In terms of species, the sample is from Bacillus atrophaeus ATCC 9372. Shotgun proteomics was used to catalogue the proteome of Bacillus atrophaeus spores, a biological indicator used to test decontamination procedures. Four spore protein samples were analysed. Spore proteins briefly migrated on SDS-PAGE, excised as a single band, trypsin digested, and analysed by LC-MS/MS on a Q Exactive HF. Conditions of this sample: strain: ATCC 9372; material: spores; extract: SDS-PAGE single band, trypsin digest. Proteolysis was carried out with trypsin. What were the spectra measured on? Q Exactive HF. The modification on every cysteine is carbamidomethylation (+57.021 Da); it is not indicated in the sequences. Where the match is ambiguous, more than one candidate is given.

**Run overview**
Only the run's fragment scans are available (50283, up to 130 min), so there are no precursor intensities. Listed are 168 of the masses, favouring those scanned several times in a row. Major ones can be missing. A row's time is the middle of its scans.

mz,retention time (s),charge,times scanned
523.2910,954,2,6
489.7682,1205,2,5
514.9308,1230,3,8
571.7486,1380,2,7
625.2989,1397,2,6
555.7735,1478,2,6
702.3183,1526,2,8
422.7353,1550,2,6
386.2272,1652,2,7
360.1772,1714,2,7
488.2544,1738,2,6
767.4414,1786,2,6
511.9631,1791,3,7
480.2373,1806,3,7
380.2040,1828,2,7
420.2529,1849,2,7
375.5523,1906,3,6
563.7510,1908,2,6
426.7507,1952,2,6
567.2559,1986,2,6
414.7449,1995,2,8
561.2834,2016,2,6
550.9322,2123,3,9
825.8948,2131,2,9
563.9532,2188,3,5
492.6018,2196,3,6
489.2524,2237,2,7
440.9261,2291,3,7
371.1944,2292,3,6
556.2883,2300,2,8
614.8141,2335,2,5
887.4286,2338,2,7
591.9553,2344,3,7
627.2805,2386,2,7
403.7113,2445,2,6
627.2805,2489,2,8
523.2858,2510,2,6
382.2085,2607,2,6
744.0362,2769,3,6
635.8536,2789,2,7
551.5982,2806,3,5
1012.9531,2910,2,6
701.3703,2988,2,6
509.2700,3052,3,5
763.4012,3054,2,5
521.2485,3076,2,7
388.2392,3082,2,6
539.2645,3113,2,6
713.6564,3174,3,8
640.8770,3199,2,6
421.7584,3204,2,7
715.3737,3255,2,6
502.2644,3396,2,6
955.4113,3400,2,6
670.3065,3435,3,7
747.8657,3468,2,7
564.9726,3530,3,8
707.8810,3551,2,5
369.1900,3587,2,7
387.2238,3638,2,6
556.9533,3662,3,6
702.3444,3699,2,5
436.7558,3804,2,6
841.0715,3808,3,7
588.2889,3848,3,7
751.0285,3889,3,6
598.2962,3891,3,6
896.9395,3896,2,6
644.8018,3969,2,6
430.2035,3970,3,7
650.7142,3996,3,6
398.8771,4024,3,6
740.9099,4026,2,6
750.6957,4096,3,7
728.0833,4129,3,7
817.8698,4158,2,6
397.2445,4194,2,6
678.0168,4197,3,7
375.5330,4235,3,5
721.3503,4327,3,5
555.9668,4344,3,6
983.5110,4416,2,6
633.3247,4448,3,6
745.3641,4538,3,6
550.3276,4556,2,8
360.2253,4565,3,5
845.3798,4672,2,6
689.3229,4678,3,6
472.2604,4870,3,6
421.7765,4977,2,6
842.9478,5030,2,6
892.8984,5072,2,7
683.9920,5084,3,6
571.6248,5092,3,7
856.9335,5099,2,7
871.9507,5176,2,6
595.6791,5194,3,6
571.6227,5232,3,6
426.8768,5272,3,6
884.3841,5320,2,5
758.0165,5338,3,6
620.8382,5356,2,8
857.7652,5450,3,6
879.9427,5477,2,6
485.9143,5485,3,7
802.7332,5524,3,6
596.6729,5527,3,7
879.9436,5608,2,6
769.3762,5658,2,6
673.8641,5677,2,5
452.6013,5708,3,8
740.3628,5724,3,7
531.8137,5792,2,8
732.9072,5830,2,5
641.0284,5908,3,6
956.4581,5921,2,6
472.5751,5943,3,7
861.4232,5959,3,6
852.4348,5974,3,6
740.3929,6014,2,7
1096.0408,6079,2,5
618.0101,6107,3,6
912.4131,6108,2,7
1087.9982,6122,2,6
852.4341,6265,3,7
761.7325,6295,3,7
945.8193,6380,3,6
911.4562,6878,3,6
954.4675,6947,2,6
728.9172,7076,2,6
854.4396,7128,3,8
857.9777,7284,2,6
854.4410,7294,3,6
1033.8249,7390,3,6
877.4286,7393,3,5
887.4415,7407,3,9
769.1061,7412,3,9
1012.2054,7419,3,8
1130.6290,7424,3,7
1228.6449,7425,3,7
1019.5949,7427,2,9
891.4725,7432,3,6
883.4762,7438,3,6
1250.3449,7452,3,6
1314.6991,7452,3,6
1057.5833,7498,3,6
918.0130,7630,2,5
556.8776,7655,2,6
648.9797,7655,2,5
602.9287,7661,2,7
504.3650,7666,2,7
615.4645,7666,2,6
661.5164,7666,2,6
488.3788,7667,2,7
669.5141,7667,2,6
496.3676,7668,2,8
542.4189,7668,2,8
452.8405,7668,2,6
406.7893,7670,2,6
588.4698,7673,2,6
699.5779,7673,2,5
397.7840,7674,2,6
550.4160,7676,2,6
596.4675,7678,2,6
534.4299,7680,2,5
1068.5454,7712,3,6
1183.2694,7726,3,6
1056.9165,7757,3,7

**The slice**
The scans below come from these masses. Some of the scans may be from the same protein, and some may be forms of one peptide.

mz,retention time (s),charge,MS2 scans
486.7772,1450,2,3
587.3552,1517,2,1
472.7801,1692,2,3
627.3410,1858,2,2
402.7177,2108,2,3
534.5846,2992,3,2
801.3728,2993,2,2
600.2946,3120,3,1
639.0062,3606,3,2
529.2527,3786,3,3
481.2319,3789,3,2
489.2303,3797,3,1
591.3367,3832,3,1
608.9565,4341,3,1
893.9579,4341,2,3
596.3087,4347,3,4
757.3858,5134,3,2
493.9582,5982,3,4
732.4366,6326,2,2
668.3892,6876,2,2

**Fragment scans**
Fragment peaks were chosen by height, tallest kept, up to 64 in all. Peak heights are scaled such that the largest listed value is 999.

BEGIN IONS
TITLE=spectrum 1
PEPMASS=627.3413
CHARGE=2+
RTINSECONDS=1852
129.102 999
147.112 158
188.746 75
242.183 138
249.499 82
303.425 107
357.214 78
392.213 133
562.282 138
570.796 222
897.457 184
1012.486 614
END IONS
Suggested sequence: LKDYQTISGTK, 0.99
Peak identities:
129.102	y1-H2O
1012.486	y9
570.796	y10 2+
897.457	y8
147.112	y1
242.183	b2
562.282	y10-NH3 2+
392.213	y4
357.214	b3

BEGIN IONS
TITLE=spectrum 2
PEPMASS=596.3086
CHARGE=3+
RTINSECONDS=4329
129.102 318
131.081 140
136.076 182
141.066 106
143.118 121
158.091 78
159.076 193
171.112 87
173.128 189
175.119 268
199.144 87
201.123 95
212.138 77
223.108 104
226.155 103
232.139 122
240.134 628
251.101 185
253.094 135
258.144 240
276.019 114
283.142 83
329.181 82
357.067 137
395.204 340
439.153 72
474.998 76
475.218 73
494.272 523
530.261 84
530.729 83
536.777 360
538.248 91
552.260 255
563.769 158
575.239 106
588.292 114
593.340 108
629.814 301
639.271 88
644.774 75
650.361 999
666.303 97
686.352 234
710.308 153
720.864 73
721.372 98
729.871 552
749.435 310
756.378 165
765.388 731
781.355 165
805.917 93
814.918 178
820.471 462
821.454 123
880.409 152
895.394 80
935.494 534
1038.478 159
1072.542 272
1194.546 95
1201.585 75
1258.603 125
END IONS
Suggested sequence: GTVASLGEHDAVGVVYGR, 0.99
Peak identities:
650.361	y6
765.388	y15 2+
240.134	b3-H2O
729.871	y14 2+
935.494	y9
494.272	y4
820.471	y8
536.777	y10 2+
395.204	y3
749.435	y7
629.814	y12 2+
1072.542	y10
175.119	y1
258.144	b3
686.352	y13 2+
159.076	b2
173.128	internal TV-CO
136.076	immonium Y
814.918	y16 2+
756.378	y15-H2O 2+
1038.478	b11
131.081	a2
253.094	internal HD
1258.603	y12
232.139	y2
143.118	internal VA-CO
593.340	y5
141.066	b2-H2O
721.372	y14-H2O 2+ isotope
201.123	internal TV
805.917	y16-H2O 2+
171.112	internal VA
199.144	internal VV
329.181	b4
158.091	y1-NH3
1201.585	y11
720.864	y14-H2O 2+
475.218	b10-H2O 2+

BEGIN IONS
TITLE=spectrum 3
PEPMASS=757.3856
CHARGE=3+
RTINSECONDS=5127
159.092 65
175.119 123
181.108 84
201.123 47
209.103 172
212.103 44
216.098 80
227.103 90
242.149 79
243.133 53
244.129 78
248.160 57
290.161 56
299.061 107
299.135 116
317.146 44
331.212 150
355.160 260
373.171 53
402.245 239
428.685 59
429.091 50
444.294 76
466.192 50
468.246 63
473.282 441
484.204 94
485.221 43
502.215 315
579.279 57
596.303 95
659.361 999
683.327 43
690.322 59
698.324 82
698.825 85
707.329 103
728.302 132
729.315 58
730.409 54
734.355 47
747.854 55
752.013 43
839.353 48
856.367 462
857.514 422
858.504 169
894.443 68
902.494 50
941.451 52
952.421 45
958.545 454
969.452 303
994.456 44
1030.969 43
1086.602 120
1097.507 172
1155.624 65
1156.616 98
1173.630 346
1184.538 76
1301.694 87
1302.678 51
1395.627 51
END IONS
Suggested sequence: KDEEPEQIQSQTVVWAAGVR, 0.99
Peak identities:
659.361	y6
856.367	b7
958.545	y9
473.282	y5
1173.630	y11
502.215	b4
969.452	b8
355.160	b3-H2O
402.245	y4
1097.507	b9
331.212	y3
728.302	b6
175.119	y1
1086.602	y10
299.135	internal SQT-H2O
707.329	b12 2+
1156.616	y11-NH3
596.303	internal PEQIQ
484.204	b4-H2O
227.103	b2-NH3
1301.694	y12
698.825	b12-H2O 2+ isotope
698.324	b12-H2O 2+
216.098	internal QS
242.149	internal QI
244.129	b2
1184.538	b10
1155.624	y11-H2O
159.092	immonium W
468.246	internal PEQI
428.685	b7 2+
747.854	b13-H2O 2+
373.171	b3
941.451	a8
1395.627	b12-H2O
201.123	internal TV
952.421	b8-NH3
317.146	internal SQT

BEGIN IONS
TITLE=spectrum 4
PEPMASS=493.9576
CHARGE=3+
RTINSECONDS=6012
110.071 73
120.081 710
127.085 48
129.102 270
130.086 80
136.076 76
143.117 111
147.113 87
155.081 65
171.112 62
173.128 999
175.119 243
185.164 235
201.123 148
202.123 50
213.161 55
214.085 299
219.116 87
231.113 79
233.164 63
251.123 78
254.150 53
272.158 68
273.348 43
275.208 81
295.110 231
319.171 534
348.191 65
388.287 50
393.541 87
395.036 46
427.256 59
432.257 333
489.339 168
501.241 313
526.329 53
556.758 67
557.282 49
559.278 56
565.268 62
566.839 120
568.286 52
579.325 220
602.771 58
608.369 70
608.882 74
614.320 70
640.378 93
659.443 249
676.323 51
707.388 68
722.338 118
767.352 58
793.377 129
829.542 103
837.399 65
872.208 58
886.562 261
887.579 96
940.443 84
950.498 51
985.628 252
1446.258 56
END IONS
Suggested sequence: SLFM(ox)VGGIGLTLKK, 0.99
Peak identities:
173.128	a2
120.081	immonium F
129.102	y1-H2O
886.562	y9
985.628	y10
659.443	y6
489.339	y4
201.123	b2
566.839	y11 2+
829.542	y8
640.378	y12 2+
147.113	y1
275.208	y2
130.086	y1-NH3
272.158	internal GLT
348.191	b3
254.150	internal GLT-H2O
388.287	y3

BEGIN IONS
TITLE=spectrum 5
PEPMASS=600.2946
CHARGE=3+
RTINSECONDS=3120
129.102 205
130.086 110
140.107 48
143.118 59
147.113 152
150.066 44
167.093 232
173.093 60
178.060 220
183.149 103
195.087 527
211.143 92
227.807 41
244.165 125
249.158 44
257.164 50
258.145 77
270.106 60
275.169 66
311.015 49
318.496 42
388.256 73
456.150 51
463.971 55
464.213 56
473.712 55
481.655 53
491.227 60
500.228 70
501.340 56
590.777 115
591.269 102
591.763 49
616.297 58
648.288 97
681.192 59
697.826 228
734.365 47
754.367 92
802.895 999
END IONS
Suggested sequence: GHPIVEEAGFENMRGR, 0.90
Peak identities:
802.895	y14 2+
195.087	b2
167.093	a2
697.826	y12 2+
183.149	internal PI-CO
648.288	y11 2+
754.367	y13 2+
211.143	internal PI
616.297	y5-NH3

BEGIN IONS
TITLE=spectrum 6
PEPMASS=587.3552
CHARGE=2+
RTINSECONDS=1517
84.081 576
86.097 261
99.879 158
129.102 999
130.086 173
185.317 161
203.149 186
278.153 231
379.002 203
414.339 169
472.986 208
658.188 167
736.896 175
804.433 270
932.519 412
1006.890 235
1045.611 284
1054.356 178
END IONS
Suggested sequence: KLKGTPASIMK, 0.90
Peak identities:
129.102	y1-H2O
84.081	immonium K-NH3
932.519	y9
1045.611	y10
804.433	y8
86.097	immonium L/I
278.153	y2
130.086	y1-NH3

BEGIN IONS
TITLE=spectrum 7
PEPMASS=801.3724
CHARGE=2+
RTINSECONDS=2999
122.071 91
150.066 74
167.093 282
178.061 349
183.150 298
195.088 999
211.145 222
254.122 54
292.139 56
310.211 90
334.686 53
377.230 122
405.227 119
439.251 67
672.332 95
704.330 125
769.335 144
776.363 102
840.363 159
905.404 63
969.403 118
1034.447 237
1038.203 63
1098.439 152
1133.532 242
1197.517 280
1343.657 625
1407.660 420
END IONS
Suggested sequence: GHPIVEEAGFENM(ox)R, 0.99
Peak identities:
195.088	b2
1343.657	y12-CH4SO
1407.660	y12
183.150	internal PI-CO
167.093	a2
1197.517	y10
1034.447	y9-CH4SO
211.145	internal PI
840.363	y7
1098.439	y9
769.335	y6
704.330	y12 2+
377.230	a4
405.227	b4
969.403	y8
776.363	y7-CH4SO
672.332	y12-CH4SO 2+
310.211	internal PIV
439.251	internal PIVE
905.404	y8-CH4SO
292.139	b3

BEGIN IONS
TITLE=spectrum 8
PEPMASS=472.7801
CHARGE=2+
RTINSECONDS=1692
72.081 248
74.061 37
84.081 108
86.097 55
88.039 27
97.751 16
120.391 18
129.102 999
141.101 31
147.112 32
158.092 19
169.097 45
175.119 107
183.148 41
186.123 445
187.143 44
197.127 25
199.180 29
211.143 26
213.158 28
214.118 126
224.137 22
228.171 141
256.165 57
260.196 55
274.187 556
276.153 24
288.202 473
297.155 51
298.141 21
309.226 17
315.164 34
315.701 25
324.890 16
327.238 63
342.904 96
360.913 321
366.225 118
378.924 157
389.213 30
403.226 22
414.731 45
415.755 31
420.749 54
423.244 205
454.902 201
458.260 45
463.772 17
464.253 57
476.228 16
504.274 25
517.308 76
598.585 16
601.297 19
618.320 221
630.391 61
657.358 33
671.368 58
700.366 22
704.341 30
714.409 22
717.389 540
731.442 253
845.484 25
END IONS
Suggested sequence: VKVNTDLR, 0.99
Peak identities:
717.389	y6
288.202	y2
72.081	immonium V
618.320	y5
423.244	y7 2+
228.171	b2
84.081	immonium K-NH3
175.119	y1
327.238	b3
86.097	immonium L/I
414.731	y7-NH3 2+
74.061	immonium T
657.358	b6
88.039	immonium D
211.143	b2-NH3
504.274	y4
845.484	y7
700.366	y6-NH3
403.226	y3
158.092	y1-NH3
601.297	y5-NH3
463.772	parent-H2O 2+
309.226	b3-H2O
Likely interfering peptide: NVTIKDVR (2+, m/z 472.78): b2 214.118, y2 274.187, b3 315.164, y3 389.213, y4 517.308, y5 630.391, b6 671.368, y6 731.442

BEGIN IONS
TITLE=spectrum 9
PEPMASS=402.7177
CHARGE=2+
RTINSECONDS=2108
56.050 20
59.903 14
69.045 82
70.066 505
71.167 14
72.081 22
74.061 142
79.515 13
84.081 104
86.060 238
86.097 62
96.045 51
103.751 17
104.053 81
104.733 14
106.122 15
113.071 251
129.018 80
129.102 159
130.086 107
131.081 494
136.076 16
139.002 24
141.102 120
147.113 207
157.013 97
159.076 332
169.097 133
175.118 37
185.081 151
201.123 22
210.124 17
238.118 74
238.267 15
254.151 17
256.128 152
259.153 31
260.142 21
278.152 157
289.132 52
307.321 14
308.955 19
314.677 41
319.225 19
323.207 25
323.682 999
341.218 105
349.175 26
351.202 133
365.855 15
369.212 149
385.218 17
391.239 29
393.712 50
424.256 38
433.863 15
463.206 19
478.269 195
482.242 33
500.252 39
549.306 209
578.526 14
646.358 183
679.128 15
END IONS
Suggested sequence: GTPASIMK, 0.99
Peak identities:
323.682	y6 2+
70.066	immonium P
131.081	a2
159.076	b2
549.306	y5
147.113	y1
478.269	y4
646.358	y6
129.102	y1-H2O
278.152	y2
256.128	b3
369.212	internal PASI
74.061	immonium T
169.097	internal PA
141.102	internal PA-CO
130.086	y1-NH3
84.081	immonium K-NH3
104.053	immonium M
238.118	b3-H2O
86.097	immonium L/I
393.712	parent-H2O 2+
314.677	y6-H2O 2+
500.252	internal PASIM
391.239	y3
201.123	internal SI
260.142	y2-H2O

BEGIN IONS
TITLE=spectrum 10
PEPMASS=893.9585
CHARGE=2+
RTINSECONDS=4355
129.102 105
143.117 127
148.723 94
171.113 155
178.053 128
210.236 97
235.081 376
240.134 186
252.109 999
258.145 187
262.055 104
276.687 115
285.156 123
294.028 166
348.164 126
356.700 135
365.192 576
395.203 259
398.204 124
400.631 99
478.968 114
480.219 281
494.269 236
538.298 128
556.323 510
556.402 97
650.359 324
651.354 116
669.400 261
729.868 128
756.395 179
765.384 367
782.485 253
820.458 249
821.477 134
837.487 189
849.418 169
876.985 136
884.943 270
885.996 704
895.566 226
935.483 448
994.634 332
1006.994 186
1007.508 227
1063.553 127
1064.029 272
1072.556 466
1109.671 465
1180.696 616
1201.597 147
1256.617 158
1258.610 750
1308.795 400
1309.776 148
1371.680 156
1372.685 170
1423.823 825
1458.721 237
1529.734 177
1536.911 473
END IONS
Same neutral mass as scan 2, at another charge and at about the same time. Shared peaks include scan 2's y6, y8, y9, y10, y11, y12, y14 2+ and y15 2+.
Suggested sequence: GTVASLGEHDAVGVVYGR, 0.99
Peak identities:
1258.610	y12
1072.556	y10
935.483	y9
765.384	y15 2+
650.359	y6
884.943	parent-H2O 2+
395.203	y3
820.458	y8
1458.721	y14
494.269	y4
258.145	b3
240.134	b3-H2O
756.395	y15-H2O 2+
1529.734	y15
1372.685	y13 isotope
1371.680	y13
1201.597	y11
729.868	y14 2+
398.204	b5-H2O
Likely interfering peptide: NHIDKADVLLLGPQVR (2+, m/z 894.51): b2 252.109, b3 365.192, b4 480.219, y6 669.400, y7 782.485, y8 895.566, y9 994.634, y11 1180.696, y12 1308.795, y13 1423.823, y14 1536.911

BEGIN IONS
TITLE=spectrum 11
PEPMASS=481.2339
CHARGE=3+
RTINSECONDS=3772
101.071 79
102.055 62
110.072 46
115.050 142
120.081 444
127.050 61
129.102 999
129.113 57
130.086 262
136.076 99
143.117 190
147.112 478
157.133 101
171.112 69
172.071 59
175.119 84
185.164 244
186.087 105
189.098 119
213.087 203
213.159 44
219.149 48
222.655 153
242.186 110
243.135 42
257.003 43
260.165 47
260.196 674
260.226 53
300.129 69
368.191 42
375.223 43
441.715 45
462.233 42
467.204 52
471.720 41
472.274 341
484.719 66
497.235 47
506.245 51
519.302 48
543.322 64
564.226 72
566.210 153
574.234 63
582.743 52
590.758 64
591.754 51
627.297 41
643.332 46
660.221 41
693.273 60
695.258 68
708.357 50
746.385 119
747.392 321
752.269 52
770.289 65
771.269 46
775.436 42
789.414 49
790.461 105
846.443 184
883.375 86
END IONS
Suggested sequence: GGGQLEEFKPDIK, carrying an aluminium ion in place of three protons (+23.958 Da) at an undetermined site, 0.90
Peak identities:
129.102	y1-H2O
260.196	y2
147.112	y1
120.081	immonium F
472.274	y4
130.086	y1-NH3
566.210	b6
115.050	b2
242.186	y2-H2O
101.071	immonium Q
300.129	b4
695.258	b7
102.055	immonium E
172.071	b3
582.743	b11-H2O 2+
591.754	b11 2+
375.223	y3
627.297	y10-NH3 2+

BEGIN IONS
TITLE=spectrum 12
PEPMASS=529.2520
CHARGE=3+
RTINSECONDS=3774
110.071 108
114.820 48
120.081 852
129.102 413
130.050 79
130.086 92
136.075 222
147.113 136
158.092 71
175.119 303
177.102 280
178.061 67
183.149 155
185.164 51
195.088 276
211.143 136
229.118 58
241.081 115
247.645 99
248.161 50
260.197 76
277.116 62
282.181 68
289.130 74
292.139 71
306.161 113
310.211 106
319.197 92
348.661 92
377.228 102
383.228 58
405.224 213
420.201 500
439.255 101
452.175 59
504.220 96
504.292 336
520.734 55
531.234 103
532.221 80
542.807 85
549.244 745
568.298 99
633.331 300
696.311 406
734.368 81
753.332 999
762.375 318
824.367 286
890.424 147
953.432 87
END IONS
Compared with scan 7, this peptide measures about 16.00 Da lighter. Recurring here: scan 7's b2, b3 and b4. Moved by the same mass: scan 7's y6 to 753.332, y7 to 824.367.
Suggested sequence: GHPIVEEAGFENMR, 0.99
Peak identities:
753.332	y6
120.081	immonium F
549.244	y4
420.201	y3
696.311	y5
504.292	b5
762.375	b7
175.119	y1
633.331	b6
824.367	y7
195.088	b2
405.224	b4
183.149	internal PI-CO
890.424	b9
211.143	internal PI
306.161	y2
110.071	immonium H
310.211	internal PIV
531.234	y4-H2O
377.228	a4
439.255	internal PIVE
568.298	internal PIVEE
348.661	y5 2+
532.221	y4-NH3
289.130	y2-NH3
158.092	y1-NH3
292.139	b3
277.116	internal FE
229.118	internal VE

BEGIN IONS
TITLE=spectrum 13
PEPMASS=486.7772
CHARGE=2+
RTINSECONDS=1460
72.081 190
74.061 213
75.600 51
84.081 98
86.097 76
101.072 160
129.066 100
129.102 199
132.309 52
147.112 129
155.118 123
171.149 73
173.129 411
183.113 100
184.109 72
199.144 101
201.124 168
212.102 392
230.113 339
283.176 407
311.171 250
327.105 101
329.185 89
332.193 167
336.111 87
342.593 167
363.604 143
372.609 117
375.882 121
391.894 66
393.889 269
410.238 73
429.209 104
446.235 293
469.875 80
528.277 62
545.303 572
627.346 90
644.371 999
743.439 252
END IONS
Suggested sequence: unidentified

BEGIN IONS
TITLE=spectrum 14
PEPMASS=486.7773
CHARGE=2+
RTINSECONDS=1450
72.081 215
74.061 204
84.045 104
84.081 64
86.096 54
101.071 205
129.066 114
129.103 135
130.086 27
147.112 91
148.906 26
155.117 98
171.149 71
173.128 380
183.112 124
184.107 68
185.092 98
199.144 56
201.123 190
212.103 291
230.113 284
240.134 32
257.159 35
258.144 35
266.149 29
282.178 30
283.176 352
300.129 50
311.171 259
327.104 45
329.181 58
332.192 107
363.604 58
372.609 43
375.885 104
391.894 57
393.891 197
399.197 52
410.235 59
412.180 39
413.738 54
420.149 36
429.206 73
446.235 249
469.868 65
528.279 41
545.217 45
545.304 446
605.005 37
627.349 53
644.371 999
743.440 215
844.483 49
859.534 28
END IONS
Suggested sequence: none found

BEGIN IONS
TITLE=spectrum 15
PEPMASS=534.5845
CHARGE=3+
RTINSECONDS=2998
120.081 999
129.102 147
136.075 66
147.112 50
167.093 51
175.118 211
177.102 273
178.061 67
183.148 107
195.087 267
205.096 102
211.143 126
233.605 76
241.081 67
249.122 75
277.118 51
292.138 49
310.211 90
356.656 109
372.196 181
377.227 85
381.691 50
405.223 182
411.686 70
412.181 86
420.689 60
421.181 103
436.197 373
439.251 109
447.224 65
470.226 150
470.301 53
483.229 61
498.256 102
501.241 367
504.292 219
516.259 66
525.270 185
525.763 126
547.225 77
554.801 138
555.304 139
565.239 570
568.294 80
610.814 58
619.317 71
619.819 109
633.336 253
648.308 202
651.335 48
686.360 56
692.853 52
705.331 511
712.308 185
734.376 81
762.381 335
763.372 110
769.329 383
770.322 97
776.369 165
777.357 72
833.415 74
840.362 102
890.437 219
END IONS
Same neutral mass as scan 7, at another charge and at about the same time. Recurring here: that scan's b2, b3, b4, y6 and y7.
Suggested sequence: GHPIVEEAGFENM(ox)R, 0.99
Peak identities:
120.081	immonium F
565.239	y4
705.331	y6-CH4SO
769.329	y6
436.197	y3
501.241	y4-CH4SO
762.381	b7
177.102	internal GF-CO
195.087	b2
633.336	b6
890.437	b9
504.292	b5
175.118	y1
648.308	y5-CH4SO
712.308	y5
405.223	b4
372.196	y3-CH4SO
776.369	y7-CH4SO
211.143	internal PI
356.656	y5 2+
439.251	internal PIVE
183.148	internal PI-CO
840.362	y7
205.096	internal GF
310.211	internal PIV
377.227	a4
568.294	internal PIVEE
547.225	y4-H2O
249.122	internal FE-CO
833.415	b8
411.686	y7-H2O 2+
420.689	y7 2+
277.118	internal FE
167.093	a2
381.691	b7 2+
292.138	b3

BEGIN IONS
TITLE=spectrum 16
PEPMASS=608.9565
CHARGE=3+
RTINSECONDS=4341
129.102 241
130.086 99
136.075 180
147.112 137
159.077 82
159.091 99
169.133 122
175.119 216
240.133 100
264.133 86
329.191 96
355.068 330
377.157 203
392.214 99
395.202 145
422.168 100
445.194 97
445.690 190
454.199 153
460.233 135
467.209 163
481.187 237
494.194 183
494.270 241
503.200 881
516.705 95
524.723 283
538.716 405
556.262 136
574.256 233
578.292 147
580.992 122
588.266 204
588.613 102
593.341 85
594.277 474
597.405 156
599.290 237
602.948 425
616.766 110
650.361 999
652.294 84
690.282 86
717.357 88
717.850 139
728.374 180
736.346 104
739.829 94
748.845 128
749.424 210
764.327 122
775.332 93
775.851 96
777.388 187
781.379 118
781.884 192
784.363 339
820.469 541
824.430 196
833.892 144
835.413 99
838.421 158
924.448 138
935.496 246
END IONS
Compared with scan 2, the neutral mass is about 37.94 Da heavier. Shared peaks include that scan's y1, y3, y4, y5, y6, y7, y8 and y9. Shifted by that mass, divided by the ion's charge: scan 2's y14 2+ to 748.845, y15 2+ to 784.363, y16 2+ to 833.892.
Suggested sequence: GTVASLGEHDAVGVVYGR, carrying a calcium ion in place of two protons (+37.947 Da) at an undetermined site, 0.90
Peak identities:
650.361	y6
503.200	b10 2+
820.469	y8
602.948	parent-H2O 3+
538.716	b11 2+
784.363	y15 2+
935.496	y9
494.270	y4
175.119	y1
749.424	y7
445.690	b9 2+
494.194	b10-H2O 2+
136.075	immonium Y
395.202	y3
833.892	y16 2+
748.845	y14 2+
616.766	b13 2+
240.133	b3-H2O
775.851	y15-NH3 2+
593.341	y5
159.077	b2

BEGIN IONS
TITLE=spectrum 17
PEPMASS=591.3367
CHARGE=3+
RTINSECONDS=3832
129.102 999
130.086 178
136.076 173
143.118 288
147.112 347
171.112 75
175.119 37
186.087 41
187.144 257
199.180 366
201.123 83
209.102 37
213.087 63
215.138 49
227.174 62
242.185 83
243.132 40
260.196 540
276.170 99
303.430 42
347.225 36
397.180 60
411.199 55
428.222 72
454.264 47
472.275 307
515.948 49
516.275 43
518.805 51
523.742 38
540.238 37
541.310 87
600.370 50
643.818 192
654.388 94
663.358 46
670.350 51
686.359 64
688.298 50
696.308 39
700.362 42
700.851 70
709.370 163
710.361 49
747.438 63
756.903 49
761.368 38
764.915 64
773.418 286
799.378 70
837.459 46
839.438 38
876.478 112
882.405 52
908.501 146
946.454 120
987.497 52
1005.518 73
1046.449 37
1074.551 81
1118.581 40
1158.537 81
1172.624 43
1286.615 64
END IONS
Compared with scan 11, the neutral mass is about 330.31 Da heavier. Recurring here: that scan's y1, y2 and y4. Moved by the same mass, divided by the ion's charge: that scan's b11 2+ to 756.903 (b14 2+ here).
Suggested sequence: LIKGGGQLEEFKPDIK, 0.99
Peak identities:
129.102	y1-H2O
260.196	y2
199.180	a2
147.112	y1
472.275	y4
773.418	y14 2+
130.086	y1-NH3
709.370	y13 2+
876.478	y7
276.170	internal FK
654.388	b7
242.185	y2-H2O
1005.518	y8
700.851	y13-NH3 2+
213.087	internal PD
747.438	y6
227.174	b2
600.370	y5
515.948	y14 3+
756.903	b14 2+
215.138	internal LE-CO
454.264	y4-H2O
1172.624	b11
700.362	y13-H2O 2+
186.087	internal GQ
243.132	internal LE

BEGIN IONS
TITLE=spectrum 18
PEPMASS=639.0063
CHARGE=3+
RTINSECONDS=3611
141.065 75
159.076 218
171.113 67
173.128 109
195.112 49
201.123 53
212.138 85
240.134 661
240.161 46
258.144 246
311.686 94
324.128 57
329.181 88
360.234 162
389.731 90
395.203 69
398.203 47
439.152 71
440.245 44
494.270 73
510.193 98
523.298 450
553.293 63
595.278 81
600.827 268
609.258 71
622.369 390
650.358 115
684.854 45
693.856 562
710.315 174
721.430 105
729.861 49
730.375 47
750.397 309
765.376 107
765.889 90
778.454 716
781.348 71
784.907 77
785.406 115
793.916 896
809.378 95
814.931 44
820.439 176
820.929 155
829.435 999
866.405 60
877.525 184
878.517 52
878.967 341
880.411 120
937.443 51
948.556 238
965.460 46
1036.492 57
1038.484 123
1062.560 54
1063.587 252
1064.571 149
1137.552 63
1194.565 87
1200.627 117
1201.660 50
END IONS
Compared with scan 2, this peptide measures about 128.09 Da heavier. Shared peaks include that scan's b2, b3, b4 and b11. Moved by the same mass: scan 2's y2 to 360.234 (y3 here), y3 to 523.298 (y4 here), y4 to 622.369 (y5 here), y5 to 721.430 (y6 here), y6 to 778.454 (y7 here).
Suggested sequence: GTVASLGEHDAVGVVYGRK, 0.99
Peak identities:
829.435	y16 2+
793.916	y15 2+
778.454	y7
240.134	b3-H2O
693.856	y13 2+
523.298	y4
622.369	y5
878.967	y17 2+
750.397	y14 2+
600.827	y11 2+
1063.587	y10
258.144	b3
948.556	y9
159.076	b2
877.525	y8
360.234	y3
820.929	y16-NH3 2+
1038.484	b11
785.406	y15-NH3 2+
173.128	internal TV-CO
721.430	y6
311.686	y5 2+
389.731	y7 2+
329.181	b4
1194.565	b13
784.907	y15-H2O 2+
141.065	b2-H2O
171.113	internal VA
1137.552	b12
553.293	y16 3+
324.128	internal GEH
201.123	internal TV
398.203	b5-H2O
684.854	y13-H2O 2+

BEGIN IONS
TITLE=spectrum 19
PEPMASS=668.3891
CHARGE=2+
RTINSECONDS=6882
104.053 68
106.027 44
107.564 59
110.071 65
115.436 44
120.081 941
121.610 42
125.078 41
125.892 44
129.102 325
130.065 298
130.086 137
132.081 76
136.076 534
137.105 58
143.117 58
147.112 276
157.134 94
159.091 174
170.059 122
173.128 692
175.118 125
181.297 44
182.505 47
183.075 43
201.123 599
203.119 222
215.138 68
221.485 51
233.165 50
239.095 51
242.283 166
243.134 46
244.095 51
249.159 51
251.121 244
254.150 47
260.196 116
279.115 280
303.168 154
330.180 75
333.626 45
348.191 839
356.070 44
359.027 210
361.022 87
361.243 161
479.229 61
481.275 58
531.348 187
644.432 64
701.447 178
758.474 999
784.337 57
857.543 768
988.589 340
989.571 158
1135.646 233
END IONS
Compared with scan 4, the neutral mass is about 144.09 Da lighter. The peaks in common include scan 4's b2, b3 and y1.
Suggested sequence: SLFMVGGIGLTLK, 0.99
Peak identities:
758.474	y8
120.081	immonium F
348.191	b3
857.543	y9
173.128	a2
201.123	b2
988.589	y10
129.102	y1-H2O
279.115	internal FM
147.112	y1
251.121	internal FM-CO
1135.646	y11
531.348	y5
701.447	y7
361.243	y3
130.086	y1-NH3
260.196	y2
330.180	b3-H2O
104.053	immonium M
215.138	internal LT
644.432	y6
479.229	b4

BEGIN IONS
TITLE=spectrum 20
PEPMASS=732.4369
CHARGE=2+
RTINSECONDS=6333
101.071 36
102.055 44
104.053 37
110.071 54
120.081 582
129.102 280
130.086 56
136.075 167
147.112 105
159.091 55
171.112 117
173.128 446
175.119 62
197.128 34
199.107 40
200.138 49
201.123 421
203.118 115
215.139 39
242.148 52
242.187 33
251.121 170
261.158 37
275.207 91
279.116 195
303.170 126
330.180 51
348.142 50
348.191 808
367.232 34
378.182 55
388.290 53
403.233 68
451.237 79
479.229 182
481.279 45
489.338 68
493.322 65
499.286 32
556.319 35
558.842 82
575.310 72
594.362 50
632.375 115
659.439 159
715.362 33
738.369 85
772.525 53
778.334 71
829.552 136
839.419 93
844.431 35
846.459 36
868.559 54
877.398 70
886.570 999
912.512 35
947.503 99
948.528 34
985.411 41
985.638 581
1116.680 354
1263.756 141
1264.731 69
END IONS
Against scan 4, this peptide measures about 15.99 Da lighter. The peaks in common include that scan's y1, y2, y3, y4, y6, y8, y9 and y10. Moved by the same mass, divided by the ion's charge: scan 4's y11 2+ to 558.842, y12 2+ to 632.375.
Suggested sequence: SLFMVGGIGLTLKK, 0.99
Peak identities:
886.570	y9
348.191	b3
120.081	immonium F
985.638	y10
173.128	a2
201.123	b2
1116.680	y11
129.102	y1-H2O
279.116	internal FM
479.229	b4
251.121	internal FM-CO
659.439	y6
1263.756	y12
829.552	y8
171.112	internal GI
632.375	y12 2+
147.112	y1
275.207	y2
558.842	y11 2+
451.237	a4
489.338	y4
493.322	y10 2+
130.086	y1-NH3
378.182	internal FMV
868.559	y9-H2O
772.525	y7
388.290	y3
330.180	b3-H2O
215.139	internal LT
104.053	immonium M
261.158	internal LF
844.431	b9-H2O
197.128	internal LT-H2O
242.187	internal LK

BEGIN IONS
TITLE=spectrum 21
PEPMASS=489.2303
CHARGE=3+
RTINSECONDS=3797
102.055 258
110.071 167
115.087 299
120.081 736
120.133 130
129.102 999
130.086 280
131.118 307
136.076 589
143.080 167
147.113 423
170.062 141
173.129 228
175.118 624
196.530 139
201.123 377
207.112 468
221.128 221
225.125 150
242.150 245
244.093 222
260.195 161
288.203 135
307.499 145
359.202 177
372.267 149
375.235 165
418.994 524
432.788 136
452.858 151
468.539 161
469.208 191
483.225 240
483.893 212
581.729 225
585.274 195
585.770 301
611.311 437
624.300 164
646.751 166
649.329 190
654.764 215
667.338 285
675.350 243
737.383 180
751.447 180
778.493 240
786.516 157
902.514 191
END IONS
Suggested sequence: no peptide assigned

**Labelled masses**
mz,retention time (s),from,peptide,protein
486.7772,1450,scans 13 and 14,unassigned,-
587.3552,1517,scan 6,KLKGTPASIMK,NAD-disulfide oxidoreductase (A0ABM5M0M1)
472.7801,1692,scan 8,VKVNTDLR,NAD-disulfide oxidoreductase (A0ABM5M0M1)
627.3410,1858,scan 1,LKDYQTISGTK,serine-type D-Ala-D-Ala carboxypeptidase (A0ABM5LY36)
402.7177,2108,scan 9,GTPASIMK,NAD-disulfide oxidoreductase (A0ABM5M0M1)
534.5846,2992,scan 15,GHPIVEEAGFENM(ox)R,NAD-disulfide oxidoreductase (A0ABM5M0M1)
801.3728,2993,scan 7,GHPIVEEAGFENM(ox)R,NAD-disulfide oxidoreductase (A0ABM5M0M1)
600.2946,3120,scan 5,GHPIVEEAGFENMRGR,NAD-disulfide oxidoreductase (A0ABM5M0M1)
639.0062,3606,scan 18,GTVASLGEHDAVGVVYGRK,NAD-disulfide oxidoreductase (A0ABM5M0M1)
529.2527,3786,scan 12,GHPIVEEAGFENMR,NAD-disulfide oxidoreductase (A0ABM5M0M1)
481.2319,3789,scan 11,GGGQLEEFKPDIK with an aluminium ion in place of three protons (+23.958 Da); the site is not settled,NAD-disulfide oxidoreductase (A0ABM5M0M1)
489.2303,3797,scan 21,unassigned,-
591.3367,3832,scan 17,LIKGGGQLEEFKPDIK,NAD-disulfide oxidoreductase (A0ABM5M0M1)
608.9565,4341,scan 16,"GTVASLGEHDAVGVVYGR plus a calcium ion in place of two protons (+37.947 Da), site not determined",NAD-disulfide oxidoreductase (A0ABM5M0M1)
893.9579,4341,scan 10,GTVASLGEHDAVGVVYGR,NAD-disulfide oxidoreductase (A0ABM5M0M1)
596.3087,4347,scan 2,GTVASLGEHDAVGVVYGR,NAD-disulfide oxidoreductase (A0ABM5M0M1)
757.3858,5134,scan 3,KDEEPEQIQSQTVVWAAGVR,NAD-disulfide oxidoreductase (A0ABM5M0M1)
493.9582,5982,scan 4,SLFM(ox)VGGIGLTLKK,NAD-disulfide oxidoreductase (A0ABM5M0M1)
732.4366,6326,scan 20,SLFMVGGIGLTLKK,NAD-disulfide oxidoreductase (A0ABM5M0M1)
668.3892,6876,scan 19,SLFMVGGIGLTLK,NAD-disulfide oxidoreductase (A0ABM5M0M1)

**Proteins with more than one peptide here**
- Scans 2, 3, 4, 5, 6, 7, 8, 9, 10, 11, 12, 15, 16, 17, 18, 19 and 20: 12 peptides of NAD-disulfide oxidoreductase (BATR1942_13880, A0ABM5M0M1). These scans cover residues 248-291, 337-381 and 388-401 of its 407 residues.